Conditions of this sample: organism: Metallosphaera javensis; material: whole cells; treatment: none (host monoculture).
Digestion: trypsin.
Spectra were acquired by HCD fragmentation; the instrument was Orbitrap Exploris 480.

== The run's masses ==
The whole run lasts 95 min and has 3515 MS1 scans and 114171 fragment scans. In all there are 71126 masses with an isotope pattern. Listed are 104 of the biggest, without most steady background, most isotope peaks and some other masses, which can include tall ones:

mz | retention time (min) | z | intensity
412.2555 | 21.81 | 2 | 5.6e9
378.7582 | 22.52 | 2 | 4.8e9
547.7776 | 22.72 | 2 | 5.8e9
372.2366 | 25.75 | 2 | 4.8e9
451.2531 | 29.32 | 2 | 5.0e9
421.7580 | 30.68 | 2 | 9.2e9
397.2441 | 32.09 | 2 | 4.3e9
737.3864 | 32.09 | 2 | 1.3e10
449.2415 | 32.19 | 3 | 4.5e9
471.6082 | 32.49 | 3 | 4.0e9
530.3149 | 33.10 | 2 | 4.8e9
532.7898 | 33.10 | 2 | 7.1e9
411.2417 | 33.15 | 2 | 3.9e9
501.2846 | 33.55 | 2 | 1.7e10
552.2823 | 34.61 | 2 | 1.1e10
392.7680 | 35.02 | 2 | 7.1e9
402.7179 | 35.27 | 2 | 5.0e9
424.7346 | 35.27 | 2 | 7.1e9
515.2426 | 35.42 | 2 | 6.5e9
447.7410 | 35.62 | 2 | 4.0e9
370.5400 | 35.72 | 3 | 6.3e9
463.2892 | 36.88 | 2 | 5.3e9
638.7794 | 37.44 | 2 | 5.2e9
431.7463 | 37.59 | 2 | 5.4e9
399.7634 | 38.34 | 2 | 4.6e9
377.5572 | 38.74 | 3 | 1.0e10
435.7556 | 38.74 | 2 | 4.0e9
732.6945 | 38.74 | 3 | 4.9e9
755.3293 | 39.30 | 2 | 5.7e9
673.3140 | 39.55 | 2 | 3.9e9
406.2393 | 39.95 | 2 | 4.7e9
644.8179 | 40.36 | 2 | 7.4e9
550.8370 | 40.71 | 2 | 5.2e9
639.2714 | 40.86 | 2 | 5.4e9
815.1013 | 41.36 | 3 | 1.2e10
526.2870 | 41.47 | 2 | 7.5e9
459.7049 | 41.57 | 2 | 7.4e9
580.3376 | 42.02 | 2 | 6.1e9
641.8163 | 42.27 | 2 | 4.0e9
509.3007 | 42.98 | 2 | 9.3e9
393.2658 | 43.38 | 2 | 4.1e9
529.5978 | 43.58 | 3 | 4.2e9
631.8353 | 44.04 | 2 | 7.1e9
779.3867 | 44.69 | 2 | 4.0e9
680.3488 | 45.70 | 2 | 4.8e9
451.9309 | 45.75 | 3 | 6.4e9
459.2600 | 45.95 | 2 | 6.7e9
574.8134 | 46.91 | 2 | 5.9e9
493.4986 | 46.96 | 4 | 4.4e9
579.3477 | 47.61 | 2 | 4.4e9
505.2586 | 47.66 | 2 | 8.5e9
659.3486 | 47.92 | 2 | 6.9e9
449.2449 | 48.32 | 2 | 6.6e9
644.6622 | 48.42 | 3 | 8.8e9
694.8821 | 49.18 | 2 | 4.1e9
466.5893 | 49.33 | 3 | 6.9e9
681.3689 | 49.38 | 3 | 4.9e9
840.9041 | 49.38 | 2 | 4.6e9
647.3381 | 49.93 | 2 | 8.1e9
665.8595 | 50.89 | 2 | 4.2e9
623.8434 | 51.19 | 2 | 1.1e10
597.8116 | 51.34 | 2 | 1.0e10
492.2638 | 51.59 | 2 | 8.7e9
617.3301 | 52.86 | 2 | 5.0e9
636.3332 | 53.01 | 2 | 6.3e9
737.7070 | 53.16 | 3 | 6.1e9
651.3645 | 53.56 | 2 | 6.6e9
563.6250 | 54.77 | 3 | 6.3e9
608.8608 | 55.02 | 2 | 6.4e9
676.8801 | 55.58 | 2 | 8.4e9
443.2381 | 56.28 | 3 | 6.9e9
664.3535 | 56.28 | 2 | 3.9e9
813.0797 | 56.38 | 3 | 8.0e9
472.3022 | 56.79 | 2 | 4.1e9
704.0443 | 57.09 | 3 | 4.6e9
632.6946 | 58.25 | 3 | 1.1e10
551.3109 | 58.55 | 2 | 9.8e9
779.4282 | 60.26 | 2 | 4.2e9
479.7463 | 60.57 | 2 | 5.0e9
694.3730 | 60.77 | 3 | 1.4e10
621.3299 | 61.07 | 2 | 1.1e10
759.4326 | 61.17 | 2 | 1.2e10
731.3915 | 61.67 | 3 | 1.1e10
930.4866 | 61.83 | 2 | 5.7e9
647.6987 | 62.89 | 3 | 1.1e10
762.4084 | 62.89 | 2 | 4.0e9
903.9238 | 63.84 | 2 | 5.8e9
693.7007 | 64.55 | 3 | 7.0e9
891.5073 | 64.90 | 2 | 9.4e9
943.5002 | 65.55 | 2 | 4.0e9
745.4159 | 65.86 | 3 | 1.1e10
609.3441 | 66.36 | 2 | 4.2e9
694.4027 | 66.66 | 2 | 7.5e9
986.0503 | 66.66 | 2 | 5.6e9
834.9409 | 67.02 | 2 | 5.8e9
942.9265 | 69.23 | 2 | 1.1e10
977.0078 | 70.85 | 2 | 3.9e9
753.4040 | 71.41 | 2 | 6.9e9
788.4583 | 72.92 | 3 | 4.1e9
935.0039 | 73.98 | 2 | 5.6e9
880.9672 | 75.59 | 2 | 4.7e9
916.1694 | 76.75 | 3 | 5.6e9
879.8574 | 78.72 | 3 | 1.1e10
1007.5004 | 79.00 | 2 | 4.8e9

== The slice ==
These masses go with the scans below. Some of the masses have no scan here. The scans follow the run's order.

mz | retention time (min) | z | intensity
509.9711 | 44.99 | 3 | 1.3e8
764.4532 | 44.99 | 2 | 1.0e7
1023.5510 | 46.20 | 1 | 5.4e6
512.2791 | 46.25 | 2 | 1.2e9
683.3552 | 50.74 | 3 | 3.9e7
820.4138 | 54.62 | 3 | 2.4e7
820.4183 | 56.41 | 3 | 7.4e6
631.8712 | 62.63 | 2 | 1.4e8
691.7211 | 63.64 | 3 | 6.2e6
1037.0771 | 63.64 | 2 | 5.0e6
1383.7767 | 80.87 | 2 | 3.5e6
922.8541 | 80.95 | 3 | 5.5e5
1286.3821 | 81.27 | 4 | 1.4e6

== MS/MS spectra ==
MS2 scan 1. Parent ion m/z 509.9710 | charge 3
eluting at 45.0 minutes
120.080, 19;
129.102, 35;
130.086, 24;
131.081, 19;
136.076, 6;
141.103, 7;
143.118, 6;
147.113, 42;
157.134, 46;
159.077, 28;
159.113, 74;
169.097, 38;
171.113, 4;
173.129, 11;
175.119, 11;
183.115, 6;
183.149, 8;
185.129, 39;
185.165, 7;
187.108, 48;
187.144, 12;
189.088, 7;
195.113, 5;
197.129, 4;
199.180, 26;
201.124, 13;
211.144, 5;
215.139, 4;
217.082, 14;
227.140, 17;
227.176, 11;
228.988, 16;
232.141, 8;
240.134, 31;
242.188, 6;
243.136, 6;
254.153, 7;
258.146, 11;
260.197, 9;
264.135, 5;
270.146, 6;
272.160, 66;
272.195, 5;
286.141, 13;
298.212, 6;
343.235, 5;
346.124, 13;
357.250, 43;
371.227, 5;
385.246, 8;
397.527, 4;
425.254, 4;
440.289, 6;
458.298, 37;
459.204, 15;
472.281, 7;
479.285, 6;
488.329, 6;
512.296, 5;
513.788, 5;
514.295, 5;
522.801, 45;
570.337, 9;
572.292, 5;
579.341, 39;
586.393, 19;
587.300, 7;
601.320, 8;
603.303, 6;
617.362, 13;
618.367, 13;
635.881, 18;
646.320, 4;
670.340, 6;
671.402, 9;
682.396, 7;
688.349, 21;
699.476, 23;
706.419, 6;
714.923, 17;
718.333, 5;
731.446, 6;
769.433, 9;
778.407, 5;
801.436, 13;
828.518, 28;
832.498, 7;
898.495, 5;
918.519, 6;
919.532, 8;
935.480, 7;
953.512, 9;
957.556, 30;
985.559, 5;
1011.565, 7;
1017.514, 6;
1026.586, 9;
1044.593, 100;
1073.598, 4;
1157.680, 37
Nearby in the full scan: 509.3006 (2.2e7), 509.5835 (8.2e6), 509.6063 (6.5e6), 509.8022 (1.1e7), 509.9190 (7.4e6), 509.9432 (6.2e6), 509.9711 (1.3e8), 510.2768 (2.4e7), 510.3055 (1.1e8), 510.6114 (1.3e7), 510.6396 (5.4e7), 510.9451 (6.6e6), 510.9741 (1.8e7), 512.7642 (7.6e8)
Peaks accounted for:
| m/z | ion |
|---|---|
| 147.113 | y1+ +K |
| 260.197 | y2+ +I |
| 357.250 | y3+ +P |
| 458.298 | y4+ +T |
| 586.393 | y5+ +K |
| 699.476 | y6+ +L |
| 828.518 | y7+ +E |
| 957.556 | y8+ +E |
| 479.285 | y8++ |
| 1044.593 | y9+ +S |
| 522.801 | y9++ |
| 1157.680 | y10+ +L |
| 579.341 | y10++ |
| 635.881 | y11++ +L |
| 671.402 | y12++ +A |
| 714.923 | y13++ +S |
| 187.108 | b2+ +VS |
| 258.146 | b3+ +A |
| 371.227 | b4+ +L |
| 129.102 | y1-H2O+ |
| 130.086 | y1-NH3+ |
| 242.188 | y2-H2O+ |
| 440.289 | y4-H2O+ |
| 1026.586 | y9-H2O+ |
| 570.337 | y10-H2O++ |
| 169.097 | b2-H2O+ |
| 240.134 | b3-H2O+ |
| 682.396 | b13-H2O++ |
| 159.113 | a2+ |
| 343.235 | a4+ |
| 131.081 | int SA-CO |
| 157.134 | int AL-CO |
| 159.077 | int SA |
| 173.129 | int LS-CO |
| 183.115 | int LS-H2O |
| 183.149 | int PI-CO |
| 185.129 | int AL |
| 189.088 | int SE-CO |
| 199.180 | int LL-CO |
| 201.124 | int LS |
| 211.144 | int PI |
| 215.139 | int EL-CO |
| 217.082 | int SE |
| 227.176 | int LL |
| 243.136 | int EL |
| 272.160 | int SAL |
| 298.212 | int ALL |
| 346.124 | int SEE |
| 385.246 | int SALL |
Peptide: VSALLSEELKTPIK 99%

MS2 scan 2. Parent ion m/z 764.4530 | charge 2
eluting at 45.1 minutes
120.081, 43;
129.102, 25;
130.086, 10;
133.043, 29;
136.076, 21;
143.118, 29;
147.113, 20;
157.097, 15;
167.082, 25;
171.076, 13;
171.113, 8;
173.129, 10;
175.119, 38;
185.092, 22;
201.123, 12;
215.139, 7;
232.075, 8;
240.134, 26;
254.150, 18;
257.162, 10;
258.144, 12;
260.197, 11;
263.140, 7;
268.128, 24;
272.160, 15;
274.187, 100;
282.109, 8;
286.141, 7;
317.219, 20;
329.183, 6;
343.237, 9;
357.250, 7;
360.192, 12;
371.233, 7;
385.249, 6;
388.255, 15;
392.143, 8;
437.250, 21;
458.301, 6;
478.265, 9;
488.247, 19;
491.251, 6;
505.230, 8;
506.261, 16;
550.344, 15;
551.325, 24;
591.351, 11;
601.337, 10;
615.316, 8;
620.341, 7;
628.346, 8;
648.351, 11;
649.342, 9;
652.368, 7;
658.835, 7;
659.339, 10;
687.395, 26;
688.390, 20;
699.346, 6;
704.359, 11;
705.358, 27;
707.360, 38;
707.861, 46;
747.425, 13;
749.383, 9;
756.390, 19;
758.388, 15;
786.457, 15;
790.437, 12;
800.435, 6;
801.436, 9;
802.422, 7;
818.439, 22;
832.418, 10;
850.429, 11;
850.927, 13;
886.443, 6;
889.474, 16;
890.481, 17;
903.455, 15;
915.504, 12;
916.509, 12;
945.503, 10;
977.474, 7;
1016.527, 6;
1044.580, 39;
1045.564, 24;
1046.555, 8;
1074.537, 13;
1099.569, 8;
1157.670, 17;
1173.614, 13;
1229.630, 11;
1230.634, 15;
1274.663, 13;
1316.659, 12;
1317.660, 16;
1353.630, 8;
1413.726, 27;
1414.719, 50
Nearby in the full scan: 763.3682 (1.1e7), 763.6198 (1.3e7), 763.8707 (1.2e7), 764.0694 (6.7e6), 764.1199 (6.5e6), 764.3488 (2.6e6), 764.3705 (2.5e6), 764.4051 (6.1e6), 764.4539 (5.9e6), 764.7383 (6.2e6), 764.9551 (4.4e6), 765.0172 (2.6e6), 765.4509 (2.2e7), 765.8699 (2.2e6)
The same neutral mass as scan 1, in a different charge state and at about the same time. The peaks in common include scan 1's b3+, b4+, y1+, y2+, y3+, y4+, y9+ and y10+.
Peaks accounted for:
| m/z | ion |
|---|---|
| 147.113 | y1+ +K |
| 260.197 | y2+ +I |
| 357.250 | y3+ +P |
| 458.301 | y4+ +T |
| 1044.580 | y9+ |
| 1157.670 | y10+ +L |
| 258.144 | b3+ +VSA |
| 371.233 | b4+ +L |
| 129.102 | y1-H2O+ |
| 130.086 | y1-NH3+ |
| 240.134 | b3-H2O+ |
| 343.237 | a4+ |
Peptide: VSALLSEELKTPIK 90%

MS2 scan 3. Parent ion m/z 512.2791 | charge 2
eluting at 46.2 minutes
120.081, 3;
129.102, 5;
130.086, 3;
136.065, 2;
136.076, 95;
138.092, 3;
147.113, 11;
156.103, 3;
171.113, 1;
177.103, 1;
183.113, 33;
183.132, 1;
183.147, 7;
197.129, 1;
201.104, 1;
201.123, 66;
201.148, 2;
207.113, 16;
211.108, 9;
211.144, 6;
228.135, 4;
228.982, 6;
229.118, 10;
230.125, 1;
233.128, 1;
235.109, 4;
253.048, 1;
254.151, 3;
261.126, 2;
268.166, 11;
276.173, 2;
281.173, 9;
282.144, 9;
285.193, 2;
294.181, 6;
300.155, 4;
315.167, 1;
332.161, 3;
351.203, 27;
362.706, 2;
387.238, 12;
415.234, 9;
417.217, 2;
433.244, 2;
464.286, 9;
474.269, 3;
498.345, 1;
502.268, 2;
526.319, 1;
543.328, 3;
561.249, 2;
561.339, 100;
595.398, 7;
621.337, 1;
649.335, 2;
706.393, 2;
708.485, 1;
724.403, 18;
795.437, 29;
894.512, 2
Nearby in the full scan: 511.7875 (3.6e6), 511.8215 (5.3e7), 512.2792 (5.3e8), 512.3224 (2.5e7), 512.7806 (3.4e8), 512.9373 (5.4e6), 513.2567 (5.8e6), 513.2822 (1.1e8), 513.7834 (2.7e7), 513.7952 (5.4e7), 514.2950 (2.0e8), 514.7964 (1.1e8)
Peaks accounted for:
| m/z | ion |
|---|---|
| 147.113 | y1+ +K |
| 294.181 | y2+ +F |
| 351.203 | y3+ +G |
| 464.286 | y4+ +L |
| 561.339 | y5+ +P |
| 281.173 | y5++ |
| 724.403 | y6+ +Y |
| 362.706 | y6++ |
| 795.437 | y7+ +A |
| 894.512 | y8+ +V |
| 229.118 | b2+ +EV |
| 300.155 | b3+ +A |
| 129.102 | y1-H2O+ |
| 130.086 | y1-NH3+ |
| 276.173 | y2-H2O+ |
| 211.108 | b2-H2O+ |
| 282.144 | b3-H2O+ |
| 201.123 | a2+ |
| 171.113 | int VA |
| 183.147 | int PL-CO |
| 207.113 | int AY-CO |
| 211.144 | int PL |
| 233.128 | int YP-CO |
| 235.109 | int AY |
| 261.126 | int YP |
| 268.166 | int PLG |
| 332.161 | int AYP |
| 415.234 | int PLGF |
| 120.081 | imm. F |
| 136.076 | imm. Y |
Peptide: EVAYPLGFK 99%

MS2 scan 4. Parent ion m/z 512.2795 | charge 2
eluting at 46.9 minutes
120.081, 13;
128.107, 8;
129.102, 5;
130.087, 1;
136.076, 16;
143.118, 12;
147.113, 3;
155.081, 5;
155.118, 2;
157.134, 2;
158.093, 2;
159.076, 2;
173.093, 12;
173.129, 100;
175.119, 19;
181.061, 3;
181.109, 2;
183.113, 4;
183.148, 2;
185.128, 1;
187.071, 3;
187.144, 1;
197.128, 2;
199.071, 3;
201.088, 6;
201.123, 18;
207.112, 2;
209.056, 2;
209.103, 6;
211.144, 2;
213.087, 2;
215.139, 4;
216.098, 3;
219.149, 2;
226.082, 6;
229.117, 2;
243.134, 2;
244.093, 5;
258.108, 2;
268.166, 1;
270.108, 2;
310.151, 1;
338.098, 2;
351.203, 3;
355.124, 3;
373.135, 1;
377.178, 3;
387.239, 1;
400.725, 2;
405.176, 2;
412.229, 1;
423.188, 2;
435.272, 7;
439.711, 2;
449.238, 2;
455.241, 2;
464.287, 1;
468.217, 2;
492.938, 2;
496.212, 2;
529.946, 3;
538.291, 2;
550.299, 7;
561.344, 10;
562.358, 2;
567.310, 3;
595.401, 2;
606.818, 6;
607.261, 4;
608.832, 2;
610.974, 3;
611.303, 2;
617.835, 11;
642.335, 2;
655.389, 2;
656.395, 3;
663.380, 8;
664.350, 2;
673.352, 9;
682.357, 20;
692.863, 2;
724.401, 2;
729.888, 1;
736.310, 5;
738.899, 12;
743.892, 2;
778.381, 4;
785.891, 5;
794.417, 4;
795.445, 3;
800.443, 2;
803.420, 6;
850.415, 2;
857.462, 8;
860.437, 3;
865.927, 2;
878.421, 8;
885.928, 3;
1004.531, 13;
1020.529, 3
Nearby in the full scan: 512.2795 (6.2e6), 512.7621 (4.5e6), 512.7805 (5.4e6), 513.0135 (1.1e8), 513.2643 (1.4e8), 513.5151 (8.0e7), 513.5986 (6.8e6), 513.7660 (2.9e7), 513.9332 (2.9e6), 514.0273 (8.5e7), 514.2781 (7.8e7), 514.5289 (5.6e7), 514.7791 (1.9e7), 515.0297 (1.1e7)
Same precursor as scan 3. The peaks in common include scan 3's b2+, y1+, y3+, y4+, y5+, y6+ and y7+.
Peaks accounted for:
| m/z | ion |
|---|---|
| 147.113 | y1+ +K |
| 351.203 | y3+ +GF |
| 464.287 | y4+ +L |
| 561.344 | y5+ +P |
| 724.401 | y6+ +Y |
| 795.445 | y7+ +A |
| 229.117 | b2+ +EV |
| 673.352 | b6+ |
| 129.102 | y1-H2O+ |
| 130.087 | y1-NH3+ |
| 201.123 | a2+ |
| 120.081 | imm. F |
| 136.076 | imm. Y |
Peptide: EVAYPLGFK 99%

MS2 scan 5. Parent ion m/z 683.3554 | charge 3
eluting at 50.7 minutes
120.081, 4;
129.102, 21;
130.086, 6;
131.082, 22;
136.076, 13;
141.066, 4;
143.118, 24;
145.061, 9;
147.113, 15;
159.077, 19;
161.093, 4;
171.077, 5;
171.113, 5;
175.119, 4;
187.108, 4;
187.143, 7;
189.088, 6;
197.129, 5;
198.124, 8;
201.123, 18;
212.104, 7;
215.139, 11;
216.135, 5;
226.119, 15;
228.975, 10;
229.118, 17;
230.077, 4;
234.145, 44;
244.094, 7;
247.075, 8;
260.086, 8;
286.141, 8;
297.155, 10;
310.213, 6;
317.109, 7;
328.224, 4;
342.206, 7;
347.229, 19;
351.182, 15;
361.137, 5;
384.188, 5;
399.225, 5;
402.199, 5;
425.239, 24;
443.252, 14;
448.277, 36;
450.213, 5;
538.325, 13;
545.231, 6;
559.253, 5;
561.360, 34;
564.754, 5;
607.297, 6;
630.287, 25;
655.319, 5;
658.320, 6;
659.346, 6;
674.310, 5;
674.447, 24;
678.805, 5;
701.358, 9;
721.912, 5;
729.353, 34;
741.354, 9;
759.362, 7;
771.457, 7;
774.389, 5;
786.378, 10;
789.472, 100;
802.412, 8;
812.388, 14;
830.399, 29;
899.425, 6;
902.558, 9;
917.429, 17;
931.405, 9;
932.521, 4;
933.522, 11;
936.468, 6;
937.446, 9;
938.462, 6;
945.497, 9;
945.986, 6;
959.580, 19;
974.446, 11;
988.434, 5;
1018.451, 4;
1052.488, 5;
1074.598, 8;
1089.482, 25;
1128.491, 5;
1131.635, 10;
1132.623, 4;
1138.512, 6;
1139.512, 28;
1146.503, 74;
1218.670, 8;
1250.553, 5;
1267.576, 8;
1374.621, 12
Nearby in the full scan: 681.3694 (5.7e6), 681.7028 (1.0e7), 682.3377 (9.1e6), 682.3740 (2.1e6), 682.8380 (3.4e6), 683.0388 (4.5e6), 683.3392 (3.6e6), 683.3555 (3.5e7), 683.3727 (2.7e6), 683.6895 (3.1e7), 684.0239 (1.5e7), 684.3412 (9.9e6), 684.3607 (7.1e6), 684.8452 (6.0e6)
Peaks accounted for:
| m/z | ion |
|---|---|
| 147.113 | y1+ +K |
| 234.145 | y2+ +S |
| 347.229 | y3+ +I |
| 448.277 | y4+ +T |
| 561.360 | y5+ +L |
| 674.447 | y6+ +I |
| 789.472 | y7+ +D |
| 902.558 | y8+ +I |
| 959.580 | y9+ +G |
| 1074.598 | y10+ +D |
| 1131.635 | y11+ +G |
| 1218.670 | y12+ +S |
| 945.497 | y18++ |
| 159.077 | b2+ +AS |
| 630.287 | b6+ |
| 729.353 | b7+ +V |
| 830.399 | b8+ +T |
| 917.429 | b9+ +S |
| 974.446 | b10+ +G |
| 1089.482 | b11+ +D |
| 1146.503 | b12+ +G |
| 1374.621 | b14+ +ID |
| 129.102 | y1-H2O+ |
| 130.086 | y1-NH3+ |
| 216.135 | y2-H2O+ |
| 771.457 | y7-H2O+ |
| 141.066 | b2-H2O+ |
| 212.104 | b3-H2O+ |
| 812.388 | b8-H2O+ |
| 899.425 | b9-H2O+ |
| 450.213 | b9-H2O++ |
| 1128.491 | b12-H2O+ |
| 564.754 | b12-H2O++ |
| 678.805 | b14-H2O++ |
| 131.082 | a2+ |
| 701.358 | a7+ |
| 802.412 | a8+ |
| 143.118 | int GI-CO |
| 145.061 | int SG |
| 161.093 | int TS-CO |
| 171.077 | int TS-H2O |
| 171.113 | int GI |
| 187.143 | int LT-CO |
| 189.088 | int TS |
| 197.129 | int LT-H2O |
| 201.123 | int VT |
| 215.139 | int LT |
| 229.118 | int ID |
| 230.077 | int GDG |
| 260.086 | int SGD |
| 286.141 | int DGI |
| 310.213 | int ILT-H2O |
| 317.109 | int SGDG |
| 328.224 | int ILT |
| 361.137 | int TSGD |
| 399.225 | int GIDI |
| 443.252 | int DILT |
Peptide: ASAERDVTSGDGIDILTISK 99%

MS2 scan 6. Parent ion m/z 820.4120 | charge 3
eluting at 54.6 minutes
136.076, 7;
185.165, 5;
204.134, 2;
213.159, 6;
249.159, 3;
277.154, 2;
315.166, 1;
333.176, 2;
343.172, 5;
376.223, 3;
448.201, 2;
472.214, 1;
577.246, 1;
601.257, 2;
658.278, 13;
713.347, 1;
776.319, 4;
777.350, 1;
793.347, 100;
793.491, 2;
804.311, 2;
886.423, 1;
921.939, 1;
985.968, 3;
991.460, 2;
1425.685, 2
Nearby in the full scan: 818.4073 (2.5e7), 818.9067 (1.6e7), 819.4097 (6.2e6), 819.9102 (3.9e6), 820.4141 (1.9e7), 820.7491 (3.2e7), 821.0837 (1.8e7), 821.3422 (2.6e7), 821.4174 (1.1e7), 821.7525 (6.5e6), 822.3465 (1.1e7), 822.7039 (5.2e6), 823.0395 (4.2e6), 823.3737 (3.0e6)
Peaks accounted for:
| m/z | ion |
|---|---|
| 204.134 | y2+ +GK |
| 333.176 | y3+ +E |
| 448.201 | y4+ +S(+27.99) |
| 577.246 | y5+ +E |
| 991.460 | y9+ |
| 1425.685 | y13+ |
| 713.347 | y13++ |
| 886.423 | y17++ |
| 921.939 | y18++ +A |
| 985.968 | y20++ +GA |
| 213.159 | b2+ +VL |
| 376.223 | b3+ +Y |
| 315.166 | y3-H2O+ |
| 185.165 | a2+ |
| 136.076 | imm. Y |
Peptide: VLYLGAASGTTPSHISDIVES(+27.99)EGK 40% or something else 60%

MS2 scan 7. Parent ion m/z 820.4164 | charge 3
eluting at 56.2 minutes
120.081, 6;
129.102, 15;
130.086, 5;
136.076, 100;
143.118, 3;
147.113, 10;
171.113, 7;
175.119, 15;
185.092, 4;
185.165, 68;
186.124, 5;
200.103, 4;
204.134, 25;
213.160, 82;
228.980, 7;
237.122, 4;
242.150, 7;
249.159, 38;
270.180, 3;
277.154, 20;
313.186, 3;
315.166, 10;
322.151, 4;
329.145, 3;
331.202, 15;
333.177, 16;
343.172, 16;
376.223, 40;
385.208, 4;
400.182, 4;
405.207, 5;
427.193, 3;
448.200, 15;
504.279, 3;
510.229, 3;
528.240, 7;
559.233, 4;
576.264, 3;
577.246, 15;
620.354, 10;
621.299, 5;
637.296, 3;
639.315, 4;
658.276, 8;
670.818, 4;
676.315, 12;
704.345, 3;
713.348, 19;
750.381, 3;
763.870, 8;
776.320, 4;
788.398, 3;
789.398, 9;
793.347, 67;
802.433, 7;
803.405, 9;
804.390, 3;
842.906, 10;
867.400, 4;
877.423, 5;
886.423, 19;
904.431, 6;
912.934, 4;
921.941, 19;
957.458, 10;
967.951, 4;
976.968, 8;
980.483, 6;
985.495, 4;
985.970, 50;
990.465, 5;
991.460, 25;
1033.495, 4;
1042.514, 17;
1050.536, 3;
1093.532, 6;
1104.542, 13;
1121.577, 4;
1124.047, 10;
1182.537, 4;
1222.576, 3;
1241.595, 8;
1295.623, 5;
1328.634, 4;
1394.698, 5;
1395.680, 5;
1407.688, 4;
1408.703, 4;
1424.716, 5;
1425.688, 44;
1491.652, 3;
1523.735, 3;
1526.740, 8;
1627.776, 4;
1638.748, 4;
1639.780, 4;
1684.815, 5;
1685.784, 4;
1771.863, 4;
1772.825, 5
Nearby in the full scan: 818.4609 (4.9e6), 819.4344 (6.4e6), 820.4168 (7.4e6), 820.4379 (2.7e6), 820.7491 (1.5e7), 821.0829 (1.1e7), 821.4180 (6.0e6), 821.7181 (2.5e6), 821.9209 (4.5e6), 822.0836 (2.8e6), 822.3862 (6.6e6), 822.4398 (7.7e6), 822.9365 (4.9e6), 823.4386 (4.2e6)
Peaks accounted for:
| m/z | ion |
|---|---|
| 147.113 | y1+ +K |
| 204.134 | y2+ +G |
| 333.177 | y3+ +E |
| 448.200 | y4+ +S(+27.99) |
| 577.246 | y5+ +E |
| 676.315 | y6+ +V |
| 789.398 | y7+ +I |
| 904.431 | y8+ +D |
| 991.460 | y9+ +S |
| 1104.542 | y10+ +I |
| 1241.595 | y11+ +H |
| 621.299 | y11++ |
| 1328.634 | y12+ +S |
| 1425.688 | y13+ +P |
| 713.348 | y13++ |
| 1526.740 | y14+ +T |
| 763.870 | y14++ |
| 1627.776 | y15+ +T |
| 1684.815 | y16+ +G |
| 842.906 | y16++ |
| 886.423 | y17++ +S |
| 921.941 | y18++ +A |
| 957.458 | y19++ +A |
| 985.970 | y20++ +G |
| 1042.514 | y21++ +L |
| 1124.047 | y22++ +Y |
| 213.160 | b2+ +VL |
| 376.223 | b3+ +Y |
| 129.102 | y1-H2O+ |
| 130.086 | y1-NH3+ |
| 186.124 | y2-H2O+ |
| 315.166 | y3-H2O+ |
| 559.233 | y5-H2O+ |
| 1407.688 | y13-H2O+ |
| 704.345 | y13-H2O++ |
| 877.423 | y17-H2O++ |
| 912.934 | y18-H2O++ |
| 976.968 | y20-H2O++ |
| 1033.495 | y21-H2O++ |
| 185.165 | a2+ |
| 143.118 | int LG-CO |
| 171.113 | int LG |
| 185.092 | int PS |
| 200.103 | int GAA |
| 242.150 | int LGA |
| 249.159 | int LY-CO |
| 277.154 | int LY |
| 313.186 | int LGAA |
| 322.151 | int PSH |
| 637.296 | int PSHISD |
| 136.076 | imm. Y |
| 1408.703 | y13-H2O+ iso1 |
Peptide: VLYLGAASGTTPSHISDIVES(+27.99)EGK 90%

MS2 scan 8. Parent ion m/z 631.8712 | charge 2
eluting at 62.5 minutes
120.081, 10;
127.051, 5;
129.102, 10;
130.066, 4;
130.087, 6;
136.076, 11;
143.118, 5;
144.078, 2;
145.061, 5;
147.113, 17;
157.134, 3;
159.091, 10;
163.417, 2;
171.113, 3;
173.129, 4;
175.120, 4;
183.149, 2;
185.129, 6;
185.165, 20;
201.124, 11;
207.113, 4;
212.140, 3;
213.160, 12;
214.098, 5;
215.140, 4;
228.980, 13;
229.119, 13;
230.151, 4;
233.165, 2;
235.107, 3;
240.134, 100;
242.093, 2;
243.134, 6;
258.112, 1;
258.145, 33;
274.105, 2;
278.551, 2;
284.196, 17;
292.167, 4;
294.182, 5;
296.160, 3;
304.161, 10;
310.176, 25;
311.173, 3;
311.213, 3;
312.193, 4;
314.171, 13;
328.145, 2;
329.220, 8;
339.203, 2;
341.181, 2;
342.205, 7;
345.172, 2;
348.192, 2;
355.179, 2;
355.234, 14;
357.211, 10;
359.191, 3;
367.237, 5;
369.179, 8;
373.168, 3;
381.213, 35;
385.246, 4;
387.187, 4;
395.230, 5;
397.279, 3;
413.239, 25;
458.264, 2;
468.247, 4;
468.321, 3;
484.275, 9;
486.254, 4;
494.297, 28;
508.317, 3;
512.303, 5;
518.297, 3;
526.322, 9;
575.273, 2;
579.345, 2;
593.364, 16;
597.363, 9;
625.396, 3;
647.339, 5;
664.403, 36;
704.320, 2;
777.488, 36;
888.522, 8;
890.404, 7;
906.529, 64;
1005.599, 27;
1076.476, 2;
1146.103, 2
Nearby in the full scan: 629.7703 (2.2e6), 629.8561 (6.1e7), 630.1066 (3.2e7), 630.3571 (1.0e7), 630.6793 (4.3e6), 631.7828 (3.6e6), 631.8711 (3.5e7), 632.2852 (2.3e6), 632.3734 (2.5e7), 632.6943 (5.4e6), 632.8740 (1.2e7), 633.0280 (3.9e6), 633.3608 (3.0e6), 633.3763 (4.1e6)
Peaks accounted for:
| m/z | ion |
|---|---|
| 147.113 | y1+ +K |
| 310.176 | y2+ +Y |
| 381.213 | y3+ +A |
| 494.297 | y4+ +I |
| 593.364 | y5+ +V |
| 664.403 | y6+ +A |
| 777.488 | y7+ +I |
| 906.529 | y8+ +E |
| 1005.599 | y9+ +V |
| 145.061 | b2+ +GS |
| 258.145 | b3+ +L |
| 357.211 | b4+ +V |
| 486.254 | b5+ +E |
| 129.102 | y1-H2O+ |
| 130.087 | y1-NH3+ |
| 292.167 | y2-H2O+ |
| 888.522 | y8-H2O+ |
| 127.051 | b2-H2O+ |
| 240.134 | b3-H2O+ |
| 339.203 | b4-H2O+ |
| 468.247 | b5-H2O+ |
| 230.151 | a3+ |
| 329.220 | a4+ |
| 458.264 | a5+ |
| 143.118 | int AV-CO |
| 157.134 | int IA-CO |
| 171.113 | int AV |
| 173.129 | int SL-CO |
| 185.129 | int IA |
| 185.165 | int LV-CO |
| 201.124 | int SL |
| 207.113 | int AY-CO |
| 213.160 | int LV |
| 215.140 | int EI-CO |
| 229.119 | int VE |
| 235.107 | int AY |
| 243.134 | int EI |
| 284.196 | int IAV |
| 296.160 | int EIA-H2O |
| 314.171 | int EIA |
| 348.192 | int IAY |
| 355.234 | int AVIA |
| 397.279 | int IAVI |
| 413.239 | int VEIA |
| 136.076 | imm. Y |
Peptide: GSLVEIAVIAYK 99%

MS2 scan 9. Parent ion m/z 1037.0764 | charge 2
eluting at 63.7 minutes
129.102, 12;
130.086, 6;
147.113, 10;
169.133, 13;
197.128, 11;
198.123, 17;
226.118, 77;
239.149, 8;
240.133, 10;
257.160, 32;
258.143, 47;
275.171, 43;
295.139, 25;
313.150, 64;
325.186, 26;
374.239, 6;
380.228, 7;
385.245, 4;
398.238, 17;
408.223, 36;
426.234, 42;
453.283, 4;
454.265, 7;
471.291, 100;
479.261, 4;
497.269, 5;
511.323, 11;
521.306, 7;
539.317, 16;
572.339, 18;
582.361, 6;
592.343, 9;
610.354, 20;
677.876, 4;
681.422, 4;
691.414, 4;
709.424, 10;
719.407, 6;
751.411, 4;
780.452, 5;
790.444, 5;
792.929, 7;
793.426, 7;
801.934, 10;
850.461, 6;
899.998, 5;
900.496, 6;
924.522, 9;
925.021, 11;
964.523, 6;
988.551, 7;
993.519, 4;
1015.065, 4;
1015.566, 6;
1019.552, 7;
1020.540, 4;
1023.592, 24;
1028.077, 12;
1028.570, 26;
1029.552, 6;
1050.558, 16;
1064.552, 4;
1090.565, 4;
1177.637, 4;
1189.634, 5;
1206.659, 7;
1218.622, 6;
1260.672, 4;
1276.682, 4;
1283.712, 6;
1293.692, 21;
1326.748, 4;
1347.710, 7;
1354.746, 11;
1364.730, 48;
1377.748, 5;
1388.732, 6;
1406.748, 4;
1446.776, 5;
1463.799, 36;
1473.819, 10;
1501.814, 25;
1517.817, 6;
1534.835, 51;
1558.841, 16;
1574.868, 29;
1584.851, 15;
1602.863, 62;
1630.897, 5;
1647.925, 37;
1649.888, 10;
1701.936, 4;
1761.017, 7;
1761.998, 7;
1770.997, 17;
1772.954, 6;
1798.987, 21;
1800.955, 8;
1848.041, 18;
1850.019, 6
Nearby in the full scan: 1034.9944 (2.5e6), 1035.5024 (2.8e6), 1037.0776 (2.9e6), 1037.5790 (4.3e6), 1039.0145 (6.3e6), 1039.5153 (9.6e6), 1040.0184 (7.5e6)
Peaks accounted for:
| m/z | ion |
|---|---|
| 147.113 | y1+ +K |
| 275.171 | y2+ +Q |
| 374.239 | y3+ +V |
| 471.291 | y4+ +P |
| 572.339 | y5+ +T |
| 719.407 | y6+ +F |
| 790.444 | y7+ +A |
| 1050.558 | y9+ +PY |
| 1206.659 | y10+ +R |
| 1293.692 | y11+ +S |
| 1364.730 | y12+ +A |
| 1463.799 | y13+ +V |
| 1534.835 | y14+ +A |
| 1647.925 | y15+ +L |
| 1761.017 | y16+ +I |
| 1848.041 | y17+ +S |
| 924.522 | y17++ |
| 988.551 | y18++ +Q |
| 226.118 | b2+ +PQ |
| 313.150 | b3+ +S |
| 426.234 | b4+ +I |
| 539.317 | b5+ +L |
| 610.354 | b6+ +A |
| 709.424 | b7+ +V |
| 1023.592 | b10+ +ASR |
| 1283.712 | b12+ +PY |
| 1354.746 | b13+ +A |
| 677.876 | b13++ |
| 1501.814 | b14+ +F |
| 751.411 | b14++ |
| 1602.863 | b15+ +T |
| 801.934 | b15++ |
| 850.461 | b16++ +P |
| 1798.987 | b17+ +V |
| 899.998 | b17++ |
| 129.102 | y1-H2O+ |
| 130.086 | y1-NH3+ |
| 257.160 | y2-H2O+ |
| 258.143 | y2-NH3+ |
| 453.283 | y4-H2O+ |
| 454.265 | y4-NH3+ |
| 1189.634 | y10-NH3+ |
| 1347.710 | y12-NH3+ |
| 1446.776 | y13-NH3+ |
| 1517.817 | y14-NH3+ |
| 1630.897 | y15-NH3+ |
| 295.139 | b3-H2O+ |
| 408.223 | b4-H2O+ |
| 521.306 | b5-H2O+ |
| 592.343 | b6-H2O+ |
| 691.414 | b7-H2O+ |
| 1584.851 | b15-H2O+ |
| 792.929 | b15-H2O++ |
| 793.426 | b15-NH3++ |
| 198.123 | a2+ |
| 398.238 | a4+ |
| 511.323 | a5+ |
| 582.361 | a6+ |
| 1326.748 | a13+ |
| 1473.819 | a14+ |
| 1574.868 | a15+ |
| 1770.997 | a17+ |
| 1028.077 | p-H2O++ |
| 1028.570 | p-NH3++ |
| 169.133 | int PV-CO |
| 197.128 | int PV |
| 325.186 | int PVQ |
| 385.245 | int SILA |
| 900.496 | b17++ iso1 |
| 925.021 | y17++ iso1 |
Peptide: PQSILAVASRPYAFTPVQK 99%

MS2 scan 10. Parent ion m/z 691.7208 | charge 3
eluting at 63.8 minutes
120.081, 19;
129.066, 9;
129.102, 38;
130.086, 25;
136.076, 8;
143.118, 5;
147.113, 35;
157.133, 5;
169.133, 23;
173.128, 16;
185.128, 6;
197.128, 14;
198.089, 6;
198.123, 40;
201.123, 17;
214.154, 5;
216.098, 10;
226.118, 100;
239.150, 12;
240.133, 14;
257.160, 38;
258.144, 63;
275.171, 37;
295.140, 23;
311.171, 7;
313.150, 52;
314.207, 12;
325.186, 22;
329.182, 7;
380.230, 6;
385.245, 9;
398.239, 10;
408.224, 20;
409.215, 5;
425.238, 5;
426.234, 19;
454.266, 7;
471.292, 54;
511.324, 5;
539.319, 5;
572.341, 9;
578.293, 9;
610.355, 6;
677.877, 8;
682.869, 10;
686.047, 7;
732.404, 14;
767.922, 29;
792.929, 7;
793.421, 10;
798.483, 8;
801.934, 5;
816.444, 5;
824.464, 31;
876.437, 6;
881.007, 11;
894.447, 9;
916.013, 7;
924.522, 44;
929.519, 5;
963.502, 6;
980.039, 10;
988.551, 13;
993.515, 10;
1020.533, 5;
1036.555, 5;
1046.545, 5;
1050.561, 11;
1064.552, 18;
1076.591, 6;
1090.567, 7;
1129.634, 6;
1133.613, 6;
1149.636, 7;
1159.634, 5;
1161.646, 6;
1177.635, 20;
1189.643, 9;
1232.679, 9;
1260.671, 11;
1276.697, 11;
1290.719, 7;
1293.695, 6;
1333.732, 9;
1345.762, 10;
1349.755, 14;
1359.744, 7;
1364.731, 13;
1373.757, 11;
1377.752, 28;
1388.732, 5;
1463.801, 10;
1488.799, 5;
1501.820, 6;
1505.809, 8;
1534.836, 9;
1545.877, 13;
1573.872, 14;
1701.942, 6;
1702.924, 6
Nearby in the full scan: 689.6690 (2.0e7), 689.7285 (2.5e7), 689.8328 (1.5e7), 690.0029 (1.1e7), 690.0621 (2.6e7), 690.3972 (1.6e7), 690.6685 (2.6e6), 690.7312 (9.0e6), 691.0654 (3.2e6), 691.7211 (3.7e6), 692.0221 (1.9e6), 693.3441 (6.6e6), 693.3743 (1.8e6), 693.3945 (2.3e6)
The same neutral mass as scan 9, in a different charge state and at about the same time. The peaks in common include scan 9's y5+, y9+, y11+, y12+, y13+, y14+, y17++ and y18++.
Peaks accounted for:
| m/z | ion |
|---|---|
| 147.113 | y1+ +K |
| 275.171 | y2+ +Q |
| 471.292 | y4+ +PV |
| 572.341 | y5+ +T |
| 1050.561 | y9+ |
| 1293.695 | y11+ +SR |
| 1364.731 | y12+ +A |
| 682.869 | y12++ |
| 1463.801 | y13+ +V |
| 732.404 | y13++ |
| 1534.836 | y14+ +A |
| 767.922 | y14++ |
| 824.464 | y15++ +L |
| 881.007 | y16++ +I |
| 924.522 | y17++ +S |
| 988.551 | y18++ +Q |
| 226.118 | b2+ +PQ |
| 313.150 | b3+ +S |
| 426.234 | b4+ +I |
| 539.319 | b5+ +L |
| 610.355 | b6+ +A |
| 677.877 | b13++ |
| 1501.820 | b14+ +F |
| 801.934 | b15++ +T |
| 129.102 | y1-H2O+ |
| 130.086 | y1-NH3+ |
| 257.160 | y2-H2O+ |
| 258.144 | y2-NH3+ |
| 454.266 | y4-NH3+ |
| 1189.643 | y10-NH3+ |
| 916.013 | y17-NH3++ |
| 980.039 | y18-NH3++ |
| 295.140 | b3-H2O+ |
| 408.224 | b4-H2O+ |
| 792.929 | b15-H2O++ |
| 793.421 | b15-NH3++ |
| 198.123 | a2+ |
| 398.239 | a4+ |
| 511.324 | a5+ |
| 686.047 | p-NH3+++ |
| 157.133 | int LA-CO |
| 169.133 | int PV-CO |
| 173.128 | int SI-CO |
| 185.128 | int LA |
| 197.128 | int PV |
| 198.089 | int QS-H2O |
| 201.123 | int SI |
| 216.098 | int QS |
| 311.171 | int QSI-H2O |
| 314.207 | int SIL |
| 325.186 | int PVQ |
| 329.182 | int QSI |
| 385.245 | int SILA |
| 120.081 | imm. F |
| 136.076 | imm. Y |
Peptide: PQSILAVASRPYAFTPVQK 99%

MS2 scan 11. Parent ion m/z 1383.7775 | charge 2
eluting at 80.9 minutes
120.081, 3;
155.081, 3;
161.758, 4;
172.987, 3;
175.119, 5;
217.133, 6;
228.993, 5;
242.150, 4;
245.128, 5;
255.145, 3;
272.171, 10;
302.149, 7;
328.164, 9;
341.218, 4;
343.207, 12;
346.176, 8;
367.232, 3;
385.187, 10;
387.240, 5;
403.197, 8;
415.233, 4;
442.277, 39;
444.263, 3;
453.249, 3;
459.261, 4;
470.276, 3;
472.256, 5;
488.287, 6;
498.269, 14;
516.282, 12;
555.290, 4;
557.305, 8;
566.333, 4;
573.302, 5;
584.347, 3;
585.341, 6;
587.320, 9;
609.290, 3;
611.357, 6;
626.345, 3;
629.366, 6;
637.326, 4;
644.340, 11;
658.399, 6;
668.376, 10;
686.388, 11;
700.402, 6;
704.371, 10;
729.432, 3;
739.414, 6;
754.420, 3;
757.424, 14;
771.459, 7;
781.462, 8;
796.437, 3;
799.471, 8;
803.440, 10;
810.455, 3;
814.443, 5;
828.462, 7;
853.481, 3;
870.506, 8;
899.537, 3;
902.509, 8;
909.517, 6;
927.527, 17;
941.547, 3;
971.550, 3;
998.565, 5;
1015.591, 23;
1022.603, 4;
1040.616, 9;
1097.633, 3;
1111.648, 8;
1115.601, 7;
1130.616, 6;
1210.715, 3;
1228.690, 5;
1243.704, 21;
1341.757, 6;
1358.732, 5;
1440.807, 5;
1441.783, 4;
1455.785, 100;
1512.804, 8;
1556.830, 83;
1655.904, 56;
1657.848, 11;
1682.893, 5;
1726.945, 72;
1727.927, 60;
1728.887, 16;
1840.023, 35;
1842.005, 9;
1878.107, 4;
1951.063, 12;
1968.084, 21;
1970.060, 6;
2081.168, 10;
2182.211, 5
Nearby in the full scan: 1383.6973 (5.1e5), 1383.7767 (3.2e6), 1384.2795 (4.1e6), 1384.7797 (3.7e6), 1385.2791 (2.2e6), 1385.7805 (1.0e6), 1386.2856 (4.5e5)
Peaks accounted for:
| m/z | ion |
|---|---|
| 175.119 | y1+ +R |
| 272.171 | y2+ +P |
| 343.207 | y3+ +A |
| 442.277 | y4+ +V |
| 557.305 | y5+ +D |
| 704.371 | y6+ +F |
| 803.440 | y7+ +V |
| 902.509 | y8+ +V |
| 1015.591 | y9+ +I |
| 1130.616 | y10+ +D |
| 1243.704 | y11+ +L |
| 1358.732 | y12+ +D |
| 1455.785 | y13+ +P |
| 1556.830 | y14+ +T |
| 1655.904 | y15+ +V |
| 828.462 | y15++ |
| 1726.945 | y16+ +A |
| 1840.023 | y17+ +L |
| 1968.084 | y18+ +Q |
| 2081.168 | y19+ +L |
| 2182.211 | y20+ +T |
| 341.218 | b4+ |
| 585.341 | b6+ +PF |
| 686.388 | b7+ +T |
| 799.471 | b8+ +L |
| 927.527 | b9+ +Q |
| 1040.616 | b10+ +L |
| 1111.648 | b11+ +A |
| 1210.715 | b12+ +V |
| 255.145 | y2-NH3+ |
| 998.565 | y9-NH3+ |
| 1951.063 | y18-NH3+ |
| 668.376 | b7-H2O+ |
| 781.462 | b8-H2O+ |
| 909.517 | b9-H2O+ |
| 1022.603 | b10-H2O+ |
| 899.537 | a9+ |
| 155.081 | int GP |
| 217.133 | int PF-CO |
| 242.150 | int LQ |
| 245.128 | int PF |
| 302.149 | int GPF |
| 328.164 | int PFT-H2O |
| 346.176 | int PFT |
| 403.197 | int GPFT |
| 415.233 | int IGPF |
| 459.261 | int PFTL |
| 587.320 | int PFTLQ |
| 700.402 | int PFTLQL |
| 120.081 | imm. F |
Peptide: GIIGPFTLQLAVTPDLDIVVFDVAPR 98%

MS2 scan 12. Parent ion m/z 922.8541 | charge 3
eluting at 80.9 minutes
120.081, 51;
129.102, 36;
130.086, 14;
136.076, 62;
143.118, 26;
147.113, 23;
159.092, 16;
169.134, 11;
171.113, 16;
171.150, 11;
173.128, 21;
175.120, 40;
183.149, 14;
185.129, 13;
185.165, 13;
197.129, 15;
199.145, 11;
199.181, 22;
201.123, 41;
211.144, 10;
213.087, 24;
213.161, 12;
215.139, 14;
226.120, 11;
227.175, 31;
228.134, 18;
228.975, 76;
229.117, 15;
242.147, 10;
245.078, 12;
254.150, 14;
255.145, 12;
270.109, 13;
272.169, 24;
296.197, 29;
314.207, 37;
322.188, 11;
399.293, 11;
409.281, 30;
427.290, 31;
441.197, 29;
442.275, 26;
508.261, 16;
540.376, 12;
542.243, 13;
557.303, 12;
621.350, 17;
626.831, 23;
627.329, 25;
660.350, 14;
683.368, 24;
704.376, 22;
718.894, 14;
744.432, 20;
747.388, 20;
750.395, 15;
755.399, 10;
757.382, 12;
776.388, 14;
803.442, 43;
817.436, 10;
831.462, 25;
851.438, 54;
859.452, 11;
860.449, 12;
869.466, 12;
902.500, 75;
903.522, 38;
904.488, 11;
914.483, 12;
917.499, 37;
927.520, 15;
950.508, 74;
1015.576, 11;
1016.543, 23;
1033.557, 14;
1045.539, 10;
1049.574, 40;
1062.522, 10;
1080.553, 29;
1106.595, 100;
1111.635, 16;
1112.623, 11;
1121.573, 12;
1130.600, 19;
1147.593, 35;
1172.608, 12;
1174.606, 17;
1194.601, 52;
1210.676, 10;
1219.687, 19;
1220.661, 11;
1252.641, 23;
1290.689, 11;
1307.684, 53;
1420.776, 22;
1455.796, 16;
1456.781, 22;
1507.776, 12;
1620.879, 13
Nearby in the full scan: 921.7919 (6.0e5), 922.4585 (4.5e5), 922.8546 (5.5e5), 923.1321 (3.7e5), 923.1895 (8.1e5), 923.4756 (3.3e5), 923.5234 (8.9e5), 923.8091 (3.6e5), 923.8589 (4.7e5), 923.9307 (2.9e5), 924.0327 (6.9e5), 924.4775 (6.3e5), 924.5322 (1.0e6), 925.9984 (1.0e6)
The same neutral mass as scan 11, at another charge and at about the same time. The peaks in common include that scan's y4+, y5+, y6+, y7+, y8+, y9+, y10+ and y13+.
Peaks accounted for:
| m/z | ion |
|---|---|
| 175.120 | y1+ +R |
| 272.169 | y2+ +P |
| 442.275 | y4+ +VA |
| 557.303 | y5+ +D |
| 704.376 | y6+ +F |
| 803.442 | y7+ +V |
| 902.500 | y8+ +V |
| 1015.576 | y9+ +I |
| 1130.600 | y10+ +D |
| 1455.796 | y13+ +PDL |
| 171.113 | b2+ +GI |
| 927.520 | b9+ |
| 1111.635 | b11+ +LA |
| 255.145 | y2-NH3+ |
| 1112.623 | y10-H2O+ |
| 143.118 | a2+ |
| 120.081 | imm. F |
Peptide: GIIGPFTLQLAVTPDLDIVVFDVAPR 99%

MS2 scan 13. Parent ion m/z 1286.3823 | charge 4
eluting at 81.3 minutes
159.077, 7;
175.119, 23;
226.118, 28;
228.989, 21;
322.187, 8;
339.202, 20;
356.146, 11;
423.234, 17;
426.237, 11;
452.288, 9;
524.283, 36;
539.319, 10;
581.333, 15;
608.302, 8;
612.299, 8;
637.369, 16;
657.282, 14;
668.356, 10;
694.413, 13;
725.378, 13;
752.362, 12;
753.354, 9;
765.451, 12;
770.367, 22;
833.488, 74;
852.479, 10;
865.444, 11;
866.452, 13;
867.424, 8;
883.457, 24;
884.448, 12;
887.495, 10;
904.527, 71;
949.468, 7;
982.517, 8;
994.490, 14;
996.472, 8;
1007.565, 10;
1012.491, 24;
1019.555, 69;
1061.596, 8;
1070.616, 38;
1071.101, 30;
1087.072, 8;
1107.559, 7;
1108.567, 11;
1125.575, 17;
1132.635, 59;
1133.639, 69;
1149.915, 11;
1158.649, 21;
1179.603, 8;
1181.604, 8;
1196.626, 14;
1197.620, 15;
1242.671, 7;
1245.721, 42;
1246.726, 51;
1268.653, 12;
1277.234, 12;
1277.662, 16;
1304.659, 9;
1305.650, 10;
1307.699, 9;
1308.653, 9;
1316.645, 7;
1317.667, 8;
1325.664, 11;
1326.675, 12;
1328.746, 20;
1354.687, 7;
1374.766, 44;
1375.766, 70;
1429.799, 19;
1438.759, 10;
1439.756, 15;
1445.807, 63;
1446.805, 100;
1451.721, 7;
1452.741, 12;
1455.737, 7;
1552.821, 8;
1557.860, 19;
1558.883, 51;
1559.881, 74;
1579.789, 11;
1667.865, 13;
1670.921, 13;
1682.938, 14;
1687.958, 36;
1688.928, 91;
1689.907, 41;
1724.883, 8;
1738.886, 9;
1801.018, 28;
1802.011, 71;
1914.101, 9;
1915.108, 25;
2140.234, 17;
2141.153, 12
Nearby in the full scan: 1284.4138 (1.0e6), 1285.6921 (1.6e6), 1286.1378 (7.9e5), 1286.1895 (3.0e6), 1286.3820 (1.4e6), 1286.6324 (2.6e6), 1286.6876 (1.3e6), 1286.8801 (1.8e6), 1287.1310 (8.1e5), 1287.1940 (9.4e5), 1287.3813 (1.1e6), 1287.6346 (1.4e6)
Peaks accounted for: none made
Peptide: none found

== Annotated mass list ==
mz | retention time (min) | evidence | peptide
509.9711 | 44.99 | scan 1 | VSALLSEELKTPIK
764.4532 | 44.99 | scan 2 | VSALLSEELKTPIK
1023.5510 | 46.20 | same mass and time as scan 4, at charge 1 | EVAYPLGFK
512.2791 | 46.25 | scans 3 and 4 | EVAYPLGFK
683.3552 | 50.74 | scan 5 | ASAERDVTSGDGIDILTISK
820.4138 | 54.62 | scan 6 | VLYLGAASGTTPSHISDIVES(+27.99)EGK (only a guess)
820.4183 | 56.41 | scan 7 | VLYLGAASGTTPSHISDIVES(+27.99)EGK
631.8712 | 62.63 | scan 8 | GSLVEIAVIAYK
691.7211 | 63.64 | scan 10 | PQSILAVASRPYAFTPVQK
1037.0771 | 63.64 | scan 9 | PQSILAVASRPYAFTPVQK
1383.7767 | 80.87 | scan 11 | GIIGPFTLQLAVTPDLDIVVFDVAPR
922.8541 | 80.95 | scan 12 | GIIGPFTLQLAVTPDLDIVVFDVAPR
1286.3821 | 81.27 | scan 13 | not assigned